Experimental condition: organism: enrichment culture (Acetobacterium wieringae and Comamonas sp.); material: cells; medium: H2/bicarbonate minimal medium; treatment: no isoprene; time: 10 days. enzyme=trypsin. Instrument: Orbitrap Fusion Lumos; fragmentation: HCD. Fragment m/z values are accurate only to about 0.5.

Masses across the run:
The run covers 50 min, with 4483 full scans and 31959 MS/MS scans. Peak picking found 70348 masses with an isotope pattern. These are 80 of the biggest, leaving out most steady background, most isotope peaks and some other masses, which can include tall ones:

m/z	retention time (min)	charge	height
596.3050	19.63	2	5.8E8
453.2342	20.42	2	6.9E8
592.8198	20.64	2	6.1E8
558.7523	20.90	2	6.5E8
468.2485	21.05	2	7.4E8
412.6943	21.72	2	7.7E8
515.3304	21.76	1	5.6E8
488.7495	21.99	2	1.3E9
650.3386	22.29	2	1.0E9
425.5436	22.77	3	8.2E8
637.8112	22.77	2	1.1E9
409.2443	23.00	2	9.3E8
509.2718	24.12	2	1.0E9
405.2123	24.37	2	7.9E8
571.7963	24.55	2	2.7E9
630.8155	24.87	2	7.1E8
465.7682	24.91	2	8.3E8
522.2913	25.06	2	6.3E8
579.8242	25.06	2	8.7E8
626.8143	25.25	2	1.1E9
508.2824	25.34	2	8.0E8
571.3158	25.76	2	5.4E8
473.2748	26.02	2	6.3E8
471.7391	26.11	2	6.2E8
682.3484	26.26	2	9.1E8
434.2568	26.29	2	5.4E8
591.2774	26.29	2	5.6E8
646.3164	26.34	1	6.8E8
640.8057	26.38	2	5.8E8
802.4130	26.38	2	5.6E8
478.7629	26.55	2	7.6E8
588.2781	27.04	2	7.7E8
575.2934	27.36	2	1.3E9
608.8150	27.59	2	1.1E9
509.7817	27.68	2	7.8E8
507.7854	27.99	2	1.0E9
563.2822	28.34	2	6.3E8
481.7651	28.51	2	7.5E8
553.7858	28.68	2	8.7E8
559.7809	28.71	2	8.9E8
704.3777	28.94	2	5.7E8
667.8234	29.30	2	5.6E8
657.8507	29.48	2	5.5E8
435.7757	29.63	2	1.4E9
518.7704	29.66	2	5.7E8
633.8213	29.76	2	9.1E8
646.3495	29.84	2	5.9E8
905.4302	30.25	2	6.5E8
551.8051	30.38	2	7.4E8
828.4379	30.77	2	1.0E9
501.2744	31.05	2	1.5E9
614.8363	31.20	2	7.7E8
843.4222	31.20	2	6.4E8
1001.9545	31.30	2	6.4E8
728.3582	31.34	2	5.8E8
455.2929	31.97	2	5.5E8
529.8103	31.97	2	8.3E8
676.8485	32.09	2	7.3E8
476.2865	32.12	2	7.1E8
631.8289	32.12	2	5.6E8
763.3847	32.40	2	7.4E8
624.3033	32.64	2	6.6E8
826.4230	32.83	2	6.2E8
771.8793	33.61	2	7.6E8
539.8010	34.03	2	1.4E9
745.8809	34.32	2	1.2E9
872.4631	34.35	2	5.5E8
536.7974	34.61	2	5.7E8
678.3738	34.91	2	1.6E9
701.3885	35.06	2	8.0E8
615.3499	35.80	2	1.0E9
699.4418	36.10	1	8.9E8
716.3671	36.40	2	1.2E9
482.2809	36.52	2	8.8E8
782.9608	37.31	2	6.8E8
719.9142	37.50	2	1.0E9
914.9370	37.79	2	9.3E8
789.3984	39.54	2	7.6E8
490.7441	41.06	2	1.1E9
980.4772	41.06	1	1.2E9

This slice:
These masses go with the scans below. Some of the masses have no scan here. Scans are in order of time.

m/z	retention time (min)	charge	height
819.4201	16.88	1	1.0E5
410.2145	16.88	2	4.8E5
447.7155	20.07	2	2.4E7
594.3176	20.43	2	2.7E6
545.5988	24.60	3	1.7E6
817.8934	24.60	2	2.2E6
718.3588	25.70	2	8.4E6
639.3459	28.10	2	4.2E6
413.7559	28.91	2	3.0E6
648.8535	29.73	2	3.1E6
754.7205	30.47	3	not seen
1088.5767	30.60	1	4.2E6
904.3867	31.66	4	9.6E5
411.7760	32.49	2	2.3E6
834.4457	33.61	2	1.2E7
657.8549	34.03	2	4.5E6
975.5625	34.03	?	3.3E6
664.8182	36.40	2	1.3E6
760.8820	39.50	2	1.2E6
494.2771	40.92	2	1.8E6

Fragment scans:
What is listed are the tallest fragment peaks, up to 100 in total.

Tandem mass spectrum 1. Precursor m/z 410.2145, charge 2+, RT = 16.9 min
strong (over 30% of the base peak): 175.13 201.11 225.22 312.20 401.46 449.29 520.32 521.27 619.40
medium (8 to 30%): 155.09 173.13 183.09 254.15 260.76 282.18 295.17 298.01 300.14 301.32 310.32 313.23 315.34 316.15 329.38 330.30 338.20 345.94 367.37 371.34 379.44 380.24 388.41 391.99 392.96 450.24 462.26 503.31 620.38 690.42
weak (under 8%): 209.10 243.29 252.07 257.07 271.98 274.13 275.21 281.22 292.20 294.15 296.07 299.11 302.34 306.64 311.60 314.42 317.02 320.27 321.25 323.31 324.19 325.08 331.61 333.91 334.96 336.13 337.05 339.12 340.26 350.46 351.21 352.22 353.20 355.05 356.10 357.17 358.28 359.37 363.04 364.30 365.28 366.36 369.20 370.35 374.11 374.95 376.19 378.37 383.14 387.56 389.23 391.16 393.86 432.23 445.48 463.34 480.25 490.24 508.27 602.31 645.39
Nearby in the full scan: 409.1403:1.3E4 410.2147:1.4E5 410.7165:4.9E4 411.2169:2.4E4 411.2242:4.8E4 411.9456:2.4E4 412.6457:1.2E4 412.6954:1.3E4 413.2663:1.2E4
Best candidate: EAVAHHR
ID confidence: 0.99
Not ruled out: none
Interpreted peaks: 520.32 y4, 401.46 precursor-H2O++, 449.29 y3, 619.40 y5, 312.20 y2, 175.13 y1, 201.11 b2, 521.27 y4 M+1, 260.76 y4++, 310.32 y5++, 345.94 y6++, 173.13 a2, 620.38 y5 M+1, 450.24 y3 M+1, 282.18 b3-H2O, 183.09 b2-H2O, 300.14 b3, 690.42 y6, 503.31 y4-NH3, 295.17 y2-NH3, 371.34 b4, 490.24 b5-H2O, 353.20 b4-H2O, 602.31 y5-NH3, 294.15 y2-H2O, 432.23 y3-NH3, 645.39 b6, 508.27 b5

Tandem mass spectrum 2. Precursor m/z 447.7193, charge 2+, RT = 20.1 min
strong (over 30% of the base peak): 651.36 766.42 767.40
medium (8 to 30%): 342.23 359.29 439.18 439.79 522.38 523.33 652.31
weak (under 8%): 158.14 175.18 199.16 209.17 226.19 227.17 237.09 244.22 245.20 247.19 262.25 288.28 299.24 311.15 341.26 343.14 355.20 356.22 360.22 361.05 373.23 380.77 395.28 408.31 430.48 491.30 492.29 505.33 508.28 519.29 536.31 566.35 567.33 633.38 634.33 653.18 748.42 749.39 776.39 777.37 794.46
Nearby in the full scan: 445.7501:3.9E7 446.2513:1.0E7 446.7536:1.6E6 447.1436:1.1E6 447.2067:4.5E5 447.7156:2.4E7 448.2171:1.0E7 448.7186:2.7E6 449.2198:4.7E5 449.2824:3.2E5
Best candidate: KDEYPSR
ID confidence: 0.99
Not ruled out: none
Interpreted peaks: 766.42 y6, 767.40 y6 M+1, 651.36 y5, 522.38 y4, 359.29 y3, 652.31 y5 M+1, 342.23 y3-NH3, 523.33 y4 M+1, 175.18 y1, 227.17 b2-NH3, 226.19 b2-H2O, 360.22 y3 M+1, 356.22 b3-NH3, 748.42 y6-H2O, 373.23 b3, 505.33 y4-NH3, 508.28 a4, 536.31 b4, 262.25 y2

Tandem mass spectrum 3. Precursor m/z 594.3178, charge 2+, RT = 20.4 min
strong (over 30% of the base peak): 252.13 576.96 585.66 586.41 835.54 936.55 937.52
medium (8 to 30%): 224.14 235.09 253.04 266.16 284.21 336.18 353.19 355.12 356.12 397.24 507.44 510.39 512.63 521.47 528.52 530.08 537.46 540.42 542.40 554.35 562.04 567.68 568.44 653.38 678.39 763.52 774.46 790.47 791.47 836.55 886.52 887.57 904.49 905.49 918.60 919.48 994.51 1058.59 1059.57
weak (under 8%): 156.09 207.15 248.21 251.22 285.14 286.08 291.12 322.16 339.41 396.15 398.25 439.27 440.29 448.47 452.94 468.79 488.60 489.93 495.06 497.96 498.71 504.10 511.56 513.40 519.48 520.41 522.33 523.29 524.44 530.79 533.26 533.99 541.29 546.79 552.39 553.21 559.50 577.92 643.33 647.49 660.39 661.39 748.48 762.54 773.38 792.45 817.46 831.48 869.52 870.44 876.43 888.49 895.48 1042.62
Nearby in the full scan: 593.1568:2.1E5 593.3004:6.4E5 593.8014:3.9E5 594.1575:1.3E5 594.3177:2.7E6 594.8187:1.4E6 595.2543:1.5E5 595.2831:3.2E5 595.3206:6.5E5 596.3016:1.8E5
Best candidate: NHTSTHLLHK
ID confidence: 0.99
Not ruled out: none
Interpreted peaks: 585.66 precursor-H2O++, 936.55 y8, 252.13 b2, 937.52 y8 M+1, 835.54 y7, 284.21 y2, 904.49 b8, 235.09 b2-NH3, 791.47 b7, 537.46 y9++, 397.24 y3, 521.47 b9++, 836.55 y7 M+1, 353.19 b3, 266.16 y2-H2O, 510.39 y4, 678.39 b6, 886.52 b8-H2O, 905.49 b8 M+1, 224.14 a2, 774.46 b7-NH3, 336.18 b3-NH3, 748.48 y6, 792.45 b7 M+1, 660.39 b6-H2O, 773.38 b7-H2O, 541.29 b5, 647.49 y5, 511.56 y4 M+1, 817.46 y7-H2O, 398.25 y3 M+1, 468.79 y8++

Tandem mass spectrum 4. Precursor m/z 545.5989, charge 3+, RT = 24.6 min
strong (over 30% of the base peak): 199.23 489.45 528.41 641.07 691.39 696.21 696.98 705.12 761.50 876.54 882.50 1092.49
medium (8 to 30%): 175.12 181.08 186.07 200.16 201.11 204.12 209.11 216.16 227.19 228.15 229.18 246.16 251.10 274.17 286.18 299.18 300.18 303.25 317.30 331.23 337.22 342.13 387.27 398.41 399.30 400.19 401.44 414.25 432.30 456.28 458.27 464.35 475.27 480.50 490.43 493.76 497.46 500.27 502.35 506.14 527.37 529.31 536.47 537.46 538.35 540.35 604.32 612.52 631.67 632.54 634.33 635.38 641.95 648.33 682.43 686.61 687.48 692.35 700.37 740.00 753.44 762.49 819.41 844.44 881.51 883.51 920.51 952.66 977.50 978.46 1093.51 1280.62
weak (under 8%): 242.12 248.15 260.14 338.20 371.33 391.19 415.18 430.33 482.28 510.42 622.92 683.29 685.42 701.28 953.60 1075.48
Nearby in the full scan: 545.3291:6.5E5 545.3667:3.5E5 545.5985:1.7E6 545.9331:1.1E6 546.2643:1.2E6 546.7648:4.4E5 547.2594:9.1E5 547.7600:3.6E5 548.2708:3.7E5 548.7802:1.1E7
Best candidate: ILQGMN(+0.98)GTQSEGDRK
ID confidence: 0.95
Not ruled out: none
Interpreted peaks: 641.07 y12++, 199.23 a2, 705.12 y13++, 489.45 y9++, 691.39 y6, 1092.49 y10, 761.50 y14++, 977.50 y9, 227.19 b2, 475.27 y4, 286.18 y2-NH3, 1093.51 y10 M+1, 692.35 y6 M+1, 303.25 y2, 612.52 y11++, 604.32 y5, 819.41 y7, 978.46 y9 M+1, 1280.62 y12, 920.51 y8, 337.22 b3-H2O, 458.27 y4-NH3, 1075.48 y10-NH3

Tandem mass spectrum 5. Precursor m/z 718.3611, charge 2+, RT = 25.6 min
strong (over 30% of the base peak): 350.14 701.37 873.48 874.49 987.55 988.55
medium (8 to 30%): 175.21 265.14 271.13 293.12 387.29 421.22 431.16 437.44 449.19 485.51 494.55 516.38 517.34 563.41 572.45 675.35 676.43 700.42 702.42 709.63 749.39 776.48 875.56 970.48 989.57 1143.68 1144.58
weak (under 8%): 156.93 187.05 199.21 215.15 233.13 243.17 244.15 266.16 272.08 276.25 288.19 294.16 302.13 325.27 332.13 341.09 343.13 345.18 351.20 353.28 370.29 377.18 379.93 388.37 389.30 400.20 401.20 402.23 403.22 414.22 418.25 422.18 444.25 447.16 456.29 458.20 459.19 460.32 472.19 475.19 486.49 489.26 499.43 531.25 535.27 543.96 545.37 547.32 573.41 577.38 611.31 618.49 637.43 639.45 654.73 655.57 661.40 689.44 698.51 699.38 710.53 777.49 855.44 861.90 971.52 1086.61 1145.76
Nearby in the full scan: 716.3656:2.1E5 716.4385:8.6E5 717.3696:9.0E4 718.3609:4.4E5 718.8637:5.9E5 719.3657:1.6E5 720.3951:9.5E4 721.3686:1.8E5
Best candidate: YEGVNPTGSIKDR
ID confidence: 0.99
Not ruled out: none
Interpreted peaks: 873.48 y8, 987.55 y9, 874.49 y8 M+1, 988.55 y9 M+1, 350.14 b3, 175.21 y1, 675.35 y6, 293.12 b2, 572.45 y11++, 421.22 a4, 1143.68 y11, 265.14 a2, 437.44 y8++, 494.55 y9++, 709.63 precursor-H2O++, 563.41 y11-H2O++ or b5, 1144.58 y11 M+1, 449.19 b4, 970.48 y9-NH3, 485.51 y9-H2O++, 776.48 y7, 431.16 b4-H2O, 332.13 b3-H2O, 351.20 b3 M+1, 418.25 y3, 618.49 y5, 535.27 a5, 400.20 y3-H2O, 855.44 y8-H2O, 971.52 y9-NH3 M+1, 531.25 y4, 777.49 y7 M+1, 1086.61 y10

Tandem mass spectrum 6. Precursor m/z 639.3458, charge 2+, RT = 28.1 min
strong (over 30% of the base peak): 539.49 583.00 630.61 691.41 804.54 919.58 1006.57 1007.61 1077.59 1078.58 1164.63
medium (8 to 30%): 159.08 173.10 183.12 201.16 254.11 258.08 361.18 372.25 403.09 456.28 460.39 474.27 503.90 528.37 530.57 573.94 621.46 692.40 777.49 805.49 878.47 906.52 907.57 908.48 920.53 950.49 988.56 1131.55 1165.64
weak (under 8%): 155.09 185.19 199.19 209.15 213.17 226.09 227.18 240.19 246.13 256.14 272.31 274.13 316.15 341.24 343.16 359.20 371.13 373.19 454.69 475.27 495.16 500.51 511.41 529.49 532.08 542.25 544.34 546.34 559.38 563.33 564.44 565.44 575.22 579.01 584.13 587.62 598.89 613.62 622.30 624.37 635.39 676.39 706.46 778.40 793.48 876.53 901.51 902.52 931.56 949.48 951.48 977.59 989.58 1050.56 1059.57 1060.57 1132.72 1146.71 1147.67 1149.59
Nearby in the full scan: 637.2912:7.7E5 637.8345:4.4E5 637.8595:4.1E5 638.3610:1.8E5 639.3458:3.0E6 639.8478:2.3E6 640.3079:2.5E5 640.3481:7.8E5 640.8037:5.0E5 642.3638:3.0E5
Best candidate: LSASDLYRPQK
ID confidence: 0.99
Not ruled out: none
Interpreted peaks: 583.00 y10++, 1006.57 y8, 1077.59 y9, 539.49 y9++, 691.41 y5, 919.58 y7, 1164.63 y10, 804.54 y6, 1078.58 y9 M+1, 1007.61 y8 M+1, 630.61 precursor-H2O++, 503.90 y8++, 372.25 y3, 183.12 b2-H2O, 201.16 b2, 528.37 y4, 254.11 b3-H2O, 173.10 a2, 1165.64 y10 M+1, 692.40 y5 M+1, 906.52 b8, 920.53 y7 M+1, 805.49 y6 M+1, 474.27 b5, 573.94 y10-H2O++, 530.57 y9-H2O++, 460.39 y7++, 456.28 b5-H2O, 403.09 y6++, 988.56 y8-H2O, 878.47 a8, 907.57 b8 M+1, 1131.55 b10, 359.20 b4, 1132.72 b10 M+1, 902.52 y7-NH3, 529.49 y4 M+1, 1147.67 y10-NH3, 341.24 b4-H2O, 901.51 y7-H2O, 559.38 a6, 1060.57 y9-NH3, 511.41 y4-NH3, 373.19 y3 M+1, 1146.71 y10-H2O, 1059.57 y9-H2O, 475.27 b5 M+1, 272.31 b3

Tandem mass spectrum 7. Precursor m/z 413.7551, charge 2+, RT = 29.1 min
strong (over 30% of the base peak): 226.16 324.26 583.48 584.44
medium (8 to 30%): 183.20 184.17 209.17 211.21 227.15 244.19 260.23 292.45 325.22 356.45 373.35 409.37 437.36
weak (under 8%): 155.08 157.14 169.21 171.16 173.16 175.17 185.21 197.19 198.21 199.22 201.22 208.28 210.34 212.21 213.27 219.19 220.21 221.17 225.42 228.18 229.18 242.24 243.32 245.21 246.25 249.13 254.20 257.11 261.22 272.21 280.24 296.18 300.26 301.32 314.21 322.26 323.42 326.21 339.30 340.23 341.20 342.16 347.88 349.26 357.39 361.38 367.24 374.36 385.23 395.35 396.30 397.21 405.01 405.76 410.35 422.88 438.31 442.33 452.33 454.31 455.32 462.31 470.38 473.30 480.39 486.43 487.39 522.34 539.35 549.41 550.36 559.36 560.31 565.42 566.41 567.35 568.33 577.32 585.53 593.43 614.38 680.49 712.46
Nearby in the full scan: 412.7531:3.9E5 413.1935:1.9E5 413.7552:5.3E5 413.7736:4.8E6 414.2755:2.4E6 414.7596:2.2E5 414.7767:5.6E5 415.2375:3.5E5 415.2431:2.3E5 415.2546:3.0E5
Best candidate: LLNIEPK
ID confidence: 0.75
Not ruled out: ELPGIGIK (prob. 0.05)
More than one peptide fits the precursor and some of the fragments.
Interpreted peaks, taking the likeliest candidate: 583.48 b5, 324.26 b3-NH3, 584.44 b5 M+1, 226.16 y2-H2O, 373.35 y3, 209.17 b2-H2O, 437.36 b4-NH3, 244.19 y2, 486.43 y4, 199.22 a2, 374.36 y3 M+1, 565.42 b5-H2O, 438.31 b4-NH3 M+1, 680.49 b6, 487.39 y4 M+1

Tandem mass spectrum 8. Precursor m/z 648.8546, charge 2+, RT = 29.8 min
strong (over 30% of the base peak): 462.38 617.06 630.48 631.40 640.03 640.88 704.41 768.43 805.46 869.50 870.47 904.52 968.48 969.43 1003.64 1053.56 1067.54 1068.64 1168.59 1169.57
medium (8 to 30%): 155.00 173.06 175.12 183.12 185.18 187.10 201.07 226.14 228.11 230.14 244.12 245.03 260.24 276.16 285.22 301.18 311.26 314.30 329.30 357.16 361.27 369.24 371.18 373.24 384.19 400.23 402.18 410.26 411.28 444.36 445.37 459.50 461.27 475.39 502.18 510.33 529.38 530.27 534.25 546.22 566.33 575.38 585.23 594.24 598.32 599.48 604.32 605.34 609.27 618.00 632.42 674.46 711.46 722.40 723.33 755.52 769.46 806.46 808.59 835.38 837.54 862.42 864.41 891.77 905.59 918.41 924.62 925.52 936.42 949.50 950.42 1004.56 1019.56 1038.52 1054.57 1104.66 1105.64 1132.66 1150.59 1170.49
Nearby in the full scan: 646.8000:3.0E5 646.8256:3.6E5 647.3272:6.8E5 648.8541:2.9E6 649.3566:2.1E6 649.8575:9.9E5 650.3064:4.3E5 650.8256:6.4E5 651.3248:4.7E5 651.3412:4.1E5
Best candidate: KDESYVITTLK
ID confidence: 0.99
Not ruled out: none
Interpreted peaks: 1168.59 y10, 640.03 precursor-H2O++, 1169.57 y10 M+1, 462.38 y4, 1053.56 y9, 722.40 b6, 835.38 b7, 260.24 y2, 674.46 y6, 575.38 y5, 924.62 y8, 837.54 y7, 244.12 b2, 361.27 y3, 373.24 b3, 1054.57 y9 M+1, 226.14 b2-H2O, 605.34 b5-H2O, 925.52 y8 M+1, 723.33 b6 M+1, 1019.56 b9-H2O, 1132.66 b10-H2O, 918.41 b8-H2O, 936.42 b8, 1150.59 b10

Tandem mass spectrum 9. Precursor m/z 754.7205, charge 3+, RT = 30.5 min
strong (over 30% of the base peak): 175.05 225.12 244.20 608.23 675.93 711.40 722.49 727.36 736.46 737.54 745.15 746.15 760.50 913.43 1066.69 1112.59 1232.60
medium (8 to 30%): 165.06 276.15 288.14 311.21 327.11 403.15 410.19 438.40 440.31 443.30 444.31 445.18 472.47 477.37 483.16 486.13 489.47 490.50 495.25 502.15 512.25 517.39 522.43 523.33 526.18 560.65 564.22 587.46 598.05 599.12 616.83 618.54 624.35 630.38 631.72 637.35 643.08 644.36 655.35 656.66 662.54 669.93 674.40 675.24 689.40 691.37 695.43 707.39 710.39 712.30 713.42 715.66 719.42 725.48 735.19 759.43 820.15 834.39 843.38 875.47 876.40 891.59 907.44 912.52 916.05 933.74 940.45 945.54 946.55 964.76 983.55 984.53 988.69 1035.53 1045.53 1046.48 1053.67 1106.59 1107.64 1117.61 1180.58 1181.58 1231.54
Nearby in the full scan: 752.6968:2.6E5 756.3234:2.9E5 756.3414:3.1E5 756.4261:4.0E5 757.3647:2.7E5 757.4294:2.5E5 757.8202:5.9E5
Best candidate: SHNALTTPGTAVEATTGEVHLR
ID confidence: 0.90
Not ruled out: none
Interpreted peaks: 1112.59 y10, 675.93 b14++, 225.12 b2, 175.05 y1, 983.55 y9, 710.39 y6, 311.21 a3, 495.25 a5, 288.14 y2, 523.33 b5, 984.53 y9 M+1, 410.19 b4, 526.18 b11++, 707.39 b7-H2O, 820.15 y16++, 624.35 b6, 912.52 y8, 440.31 b9++

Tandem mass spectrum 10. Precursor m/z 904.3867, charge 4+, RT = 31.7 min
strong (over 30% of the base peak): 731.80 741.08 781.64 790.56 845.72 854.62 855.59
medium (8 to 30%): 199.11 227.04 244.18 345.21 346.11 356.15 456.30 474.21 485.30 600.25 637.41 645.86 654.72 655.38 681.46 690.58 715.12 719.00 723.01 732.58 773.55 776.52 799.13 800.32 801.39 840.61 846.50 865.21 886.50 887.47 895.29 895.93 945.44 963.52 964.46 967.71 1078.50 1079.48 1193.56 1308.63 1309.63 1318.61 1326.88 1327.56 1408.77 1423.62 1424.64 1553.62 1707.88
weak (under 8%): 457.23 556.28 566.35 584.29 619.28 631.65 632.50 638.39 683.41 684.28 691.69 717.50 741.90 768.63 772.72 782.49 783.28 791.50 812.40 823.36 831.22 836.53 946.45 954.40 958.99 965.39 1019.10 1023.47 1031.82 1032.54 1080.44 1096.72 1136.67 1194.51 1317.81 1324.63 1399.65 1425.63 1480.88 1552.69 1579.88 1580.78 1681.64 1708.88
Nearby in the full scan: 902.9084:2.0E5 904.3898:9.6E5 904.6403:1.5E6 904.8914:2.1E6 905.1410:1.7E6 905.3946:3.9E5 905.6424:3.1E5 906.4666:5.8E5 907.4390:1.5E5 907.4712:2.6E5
Best candidate: EGLFHVENTGSHATVQPEEEDDDDYYYETPK
ID confidence: 0.99
Not ruled out: none
Interpreted peaks: 854.62 b16++, 781.64 b15-H2O++, 731.80 b20+++ or b14-H2O++, 741.08 b14++, 790.56 b15++, 800.32 y6, 637.41 y5, 244.18 y2, 1423.62 y11, 345.21 y3, 967.71 b18++, 1326.88 b24++, 690.58 b13++, 945.44 y7-H2O or y15-H2O++, 963.52 y7, 1193.56 y9, 1308.63 y10 or b12, 1078.50 y8, 1424.64 y11 M+1, 474.21 y4, 801.39 y6 M+1, 964.46 y7 M+1, 456.30 y4-H2O, 1707.88 b16, 654.72 y10++ or b12++, 1079.48 y8 M+1, 683.41 b6, 1194.51 y9 M+1, 1681.64 y13, 954.40 y15++, 638.39 y5 M+1, 1552.69 y12, 1579.88 b15, 1096.72 b20++, 1708.88 b16 M+1, 566.35 b5-H2O, 619.28 y5-H2O, 1580.78 b15 M+1, 812.40 b7, 584.29 b5

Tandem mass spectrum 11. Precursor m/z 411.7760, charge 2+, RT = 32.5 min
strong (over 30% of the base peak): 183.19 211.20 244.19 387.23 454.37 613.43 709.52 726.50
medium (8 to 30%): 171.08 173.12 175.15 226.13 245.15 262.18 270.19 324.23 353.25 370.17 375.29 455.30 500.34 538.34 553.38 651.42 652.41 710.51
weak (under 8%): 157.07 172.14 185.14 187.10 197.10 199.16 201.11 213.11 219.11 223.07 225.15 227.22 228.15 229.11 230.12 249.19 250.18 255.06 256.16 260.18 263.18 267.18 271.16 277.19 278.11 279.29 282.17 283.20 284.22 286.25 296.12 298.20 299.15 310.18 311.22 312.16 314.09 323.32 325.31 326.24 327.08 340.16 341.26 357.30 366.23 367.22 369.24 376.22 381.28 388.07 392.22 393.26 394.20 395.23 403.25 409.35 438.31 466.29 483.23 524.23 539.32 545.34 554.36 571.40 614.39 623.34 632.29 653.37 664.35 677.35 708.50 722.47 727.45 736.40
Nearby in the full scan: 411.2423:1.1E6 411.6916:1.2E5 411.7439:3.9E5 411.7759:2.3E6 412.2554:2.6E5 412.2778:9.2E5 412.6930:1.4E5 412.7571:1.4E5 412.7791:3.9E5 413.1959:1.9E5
Best candidate: LGVVPIPK
ID confidence: 0.99
Not ruled out: none
Interpreted peaks: 244.19 y2, 709.52 y7, 454.37 y4, 710.51 y7 M+1, 171.08 b2, 553.38 y5, 652.41 y6, 270.19 b3, 455.30 y4 M+1, 226.13 y2-H2O, 554.36 y5 M+1, 653.37 y6 M+1, 369.24 b4, 466.29 b5, 357.30 y3

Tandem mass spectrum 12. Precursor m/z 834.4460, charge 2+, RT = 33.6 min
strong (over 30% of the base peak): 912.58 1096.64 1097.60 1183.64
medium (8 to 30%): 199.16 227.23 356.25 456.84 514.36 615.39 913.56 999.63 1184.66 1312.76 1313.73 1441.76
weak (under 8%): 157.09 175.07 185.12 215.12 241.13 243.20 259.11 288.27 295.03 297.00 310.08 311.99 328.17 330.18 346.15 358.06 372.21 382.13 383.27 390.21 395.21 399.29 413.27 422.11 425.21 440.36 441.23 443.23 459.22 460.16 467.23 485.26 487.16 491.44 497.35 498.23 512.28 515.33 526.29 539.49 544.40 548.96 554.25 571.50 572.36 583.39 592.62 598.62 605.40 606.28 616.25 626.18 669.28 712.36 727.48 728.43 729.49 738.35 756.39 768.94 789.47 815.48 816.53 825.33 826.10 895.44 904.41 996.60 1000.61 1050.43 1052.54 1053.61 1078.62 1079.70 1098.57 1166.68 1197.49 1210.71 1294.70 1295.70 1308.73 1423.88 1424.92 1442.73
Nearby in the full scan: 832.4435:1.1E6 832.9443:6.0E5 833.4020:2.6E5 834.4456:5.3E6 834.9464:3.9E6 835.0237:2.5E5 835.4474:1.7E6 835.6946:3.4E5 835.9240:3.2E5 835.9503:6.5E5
Best candidate: LLEESPSPSLTPEIR
ID confidence: 0.99
Not ruled out: none
Interpreted peaks: 1096.64 y10, 1097.60 y10 M+1, 912.58 y8, 1183.64 y11, 514.36 y4, 199.16 a2, 1312.76 y12, 1184.66 y11 M+1, 227.23 b2, 456.84 y8++, 999.63 y9, 1441.76 y13, 615.39 y5, 913.56 y8 M+1, 356.25 b3, 1313.73 y12 M+1, 288.27 y2, 1442.73 y13 M+1, 548.96 y10++, 1000.61 y9 M+1, 328.17 a3, 485.26 b4, 815.48 y7, 728.43 y6, 572.36 b5, 175.07 y1, 616.25 y5 M+1, 554.25 b5-H2O, 1423.88 y13-H2O, 544.40 a5, 515.33 y4 M+1, 1078.62 y10-H2O, 1294.70 y12-H2O, 756.39 b7, 497.35 y4-NH3, 738.35 b7-H2O, 157.09 y1-H2O, 729.49 y6 M+1, 1424.92 y13-H2O M+1

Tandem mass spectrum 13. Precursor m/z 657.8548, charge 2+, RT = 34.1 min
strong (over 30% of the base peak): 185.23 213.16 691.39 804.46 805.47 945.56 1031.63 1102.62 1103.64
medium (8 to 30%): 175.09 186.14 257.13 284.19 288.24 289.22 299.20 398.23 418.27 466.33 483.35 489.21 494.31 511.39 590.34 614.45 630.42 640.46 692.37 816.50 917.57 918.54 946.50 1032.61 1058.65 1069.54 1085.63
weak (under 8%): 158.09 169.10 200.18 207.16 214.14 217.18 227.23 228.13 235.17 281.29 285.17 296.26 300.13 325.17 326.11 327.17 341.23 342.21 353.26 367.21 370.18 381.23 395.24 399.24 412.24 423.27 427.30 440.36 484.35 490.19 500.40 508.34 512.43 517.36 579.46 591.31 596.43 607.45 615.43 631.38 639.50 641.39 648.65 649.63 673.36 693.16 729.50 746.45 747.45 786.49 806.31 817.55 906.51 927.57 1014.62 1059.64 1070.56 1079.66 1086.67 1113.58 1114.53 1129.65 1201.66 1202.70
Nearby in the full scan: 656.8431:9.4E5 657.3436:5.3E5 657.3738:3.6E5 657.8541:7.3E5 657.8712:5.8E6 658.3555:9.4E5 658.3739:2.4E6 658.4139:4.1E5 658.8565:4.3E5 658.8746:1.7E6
Best candidate: ANAIESVLVENR
ID confidence: 0.90
Not ruled out: none
Interpreted peaks: 945.56 y8, 186.14 b2, 816.50 y7, 418.27 y3, 257.13 b3, 175.09 y1, 630.42 y5, 1058.65 y9, 289.22 y2, 946.50 y8 M+1, 817.55 y7 M+1, 353.26 b4-NH3, 517.36 y4, 370.18 b4, 729.50 y6, 927.57 y8-H2O, 169.10 b2-NH3, 1059.64 y9 M+1, 1129.65 y10, 631.38 y5 M+1

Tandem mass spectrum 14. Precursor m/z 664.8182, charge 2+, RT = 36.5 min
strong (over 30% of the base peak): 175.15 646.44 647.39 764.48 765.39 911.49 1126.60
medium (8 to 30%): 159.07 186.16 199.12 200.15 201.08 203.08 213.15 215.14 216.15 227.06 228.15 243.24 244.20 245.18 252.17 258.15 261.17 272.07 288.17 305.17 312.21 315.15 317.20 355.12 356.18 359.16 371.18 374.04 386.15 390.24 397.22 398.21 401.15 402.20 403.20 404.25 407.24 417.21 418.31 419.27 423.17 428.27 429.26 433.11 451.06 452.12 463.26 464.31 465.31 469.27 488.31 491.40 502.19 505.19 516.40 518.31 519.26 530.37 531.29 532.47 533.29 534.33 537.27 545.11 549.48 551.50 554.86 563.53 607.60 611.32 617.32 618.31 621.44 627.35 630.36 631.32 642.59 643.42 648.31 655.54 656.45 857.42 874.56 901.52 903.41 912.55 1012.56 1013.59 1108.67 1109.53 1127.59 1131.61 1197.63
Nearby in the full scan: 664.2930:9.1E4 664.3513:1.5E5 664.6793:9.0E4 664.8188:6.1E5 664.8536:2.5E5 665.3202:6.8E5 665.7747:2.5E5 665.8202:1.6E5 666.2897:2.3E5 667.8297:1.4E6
Best candidate: MANTFFEEAIR
ID confidence: 0.99
Not ruled out: none
Interpreted peaks: 764.48 y6, 911.49 y7, 1126.60 y9, 175.15 y1 or a2, 765.39 y6 M+1, 1012.56 y8, 617.32 y5, 912.55 y7 M+1, 1197.63 y10, 1013.59 y8 M+1, 317.20 b3, 488.31 y4, 359.16 y3, 1109.53 y9-NH3, 1127.59 y9 M+1, 390.24 a4, 203.08 b2, 288.17 y2, 401.15 b4-NH3

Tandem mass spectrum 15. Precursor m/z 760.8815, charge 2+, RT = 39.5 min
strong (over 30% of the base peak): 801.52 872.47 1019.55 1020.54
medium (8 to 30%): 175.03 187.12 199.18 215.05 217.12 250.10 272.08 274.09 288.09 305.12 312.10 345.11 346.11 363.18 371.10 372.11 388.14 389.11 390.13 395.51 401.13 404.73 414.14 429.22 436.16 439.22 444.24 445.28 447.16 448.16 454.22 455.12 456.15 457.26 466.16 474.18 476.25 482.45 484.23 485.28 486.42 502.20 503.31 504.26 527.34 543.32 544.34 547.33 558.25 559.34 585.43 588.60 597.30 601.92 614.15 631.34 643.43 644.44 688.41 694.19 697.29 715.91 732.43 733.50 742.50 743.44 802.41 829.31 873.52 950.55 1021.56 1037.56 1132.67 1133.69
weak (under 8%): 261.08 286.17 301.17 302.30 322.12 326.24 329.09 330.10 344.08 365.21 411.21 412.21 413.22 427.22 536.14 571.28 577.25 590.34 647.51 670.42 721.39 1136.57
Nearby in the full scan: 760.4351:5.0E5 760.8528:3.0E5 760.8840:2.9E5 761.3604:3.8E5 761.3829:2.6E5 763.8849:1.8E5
Best candidate: GDDTLFALEDGIVR
ID confidence: 0.99
Not ruled out: none
Interpreted peaks: 1019.55 y9, 872.47 y8, 1020.54 y9 M+1, 801.52 y7, 444.24 y4, 371.10 b4-H2O, 688.41 y6, 502.20 b5, 873.52 y8 M+1, 389.11 b4, 175.03 y1, 1132.67 y10, 559.34 y5, 1133.69 y10 M+1, 274.09 y2, 802.41 y7 M+1, 288.09 b3, 484.23 b5-H2O, 474.18 a5, 631.34 b6-H2O, 732.43 y13++, 372.11 b4-H2O M+1, 670.42 y6-H2O, 427.22 y4-NH3

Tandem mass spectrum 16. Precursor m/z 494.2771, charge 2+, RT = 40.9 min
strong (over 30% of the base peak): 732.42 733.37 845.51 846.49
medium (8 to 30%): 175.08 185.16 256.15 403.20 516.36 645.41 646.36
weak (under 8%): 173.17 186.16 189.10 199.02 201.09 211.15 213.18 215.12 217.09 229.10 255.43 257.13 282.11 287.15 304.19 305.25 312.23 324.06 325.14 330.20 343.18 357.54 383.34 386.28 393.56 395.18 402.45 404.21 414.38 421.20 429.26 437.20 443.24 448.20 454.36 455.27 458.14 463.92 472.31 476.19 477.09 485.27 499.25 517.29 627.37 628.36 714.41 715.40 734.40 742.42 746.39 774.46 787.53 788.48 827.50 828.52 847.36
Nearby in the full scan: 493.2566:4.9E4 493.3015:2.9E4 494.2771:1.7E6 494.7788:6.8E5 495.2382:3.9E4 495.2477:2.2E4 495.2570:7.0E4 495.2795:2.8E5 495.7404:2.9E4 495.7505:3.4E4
Best candidate: AALDTLIDR
ID confidence: 0.75
Not ruled out: none
Interpreted peaks: 732.42 y6, 845.51 y7, 733.37 y6 M+1, 846.49 y7 M+1, 516.36 y4, 403.20 y3, 256.15 b3, 175.08 y1, 517.29 y4 M+1, 827.50 y7-H2O, 714.41 y6-H2O, 454.36 b5-H2O, 404.21 y3 M+1, 343.18 a4, 472.31 b5, 386.28 y3-NH3, 485.27 precursor-H2O++

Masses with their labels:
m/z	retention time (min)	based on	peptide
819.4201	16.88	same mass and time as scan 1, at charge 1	EAVAHHR
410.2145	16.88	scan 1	EAVAHHR
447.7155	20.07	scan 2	KDEYPSR
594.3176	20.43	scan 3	NHTSTHLLHK
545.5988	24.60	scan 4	ILQGMN(+0.98)GTQSEGDRK
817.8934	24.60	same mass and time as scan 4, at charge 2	ILQGMN(+0.98)GTQSEGDRK
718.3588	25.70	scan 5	YEGVNPTGSIKDR
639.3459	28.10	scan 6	LSASDLYRPQK
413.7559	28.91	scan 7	LLNIEPK (uncertain)
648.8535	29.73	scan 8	KDESYVITTLK
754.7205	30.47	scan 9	SHNALTTPGTAVEATTGEVHLR
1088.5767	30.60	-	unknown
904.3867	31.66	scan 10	EGLFHVENTGSHATVQPEEEDDDDYYYETPK
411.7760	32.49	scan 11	LGVVPIPK
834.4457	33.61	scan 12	LLEESPSPSLTPEIR
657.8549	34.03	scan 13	ANAIESVLVENR
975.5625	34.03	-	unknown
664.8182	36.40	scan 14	MANTFFEEAIR
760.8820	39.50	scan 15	GDDTLFALEDGIVR
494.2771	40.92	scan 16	AALDTLIDR (uncertain)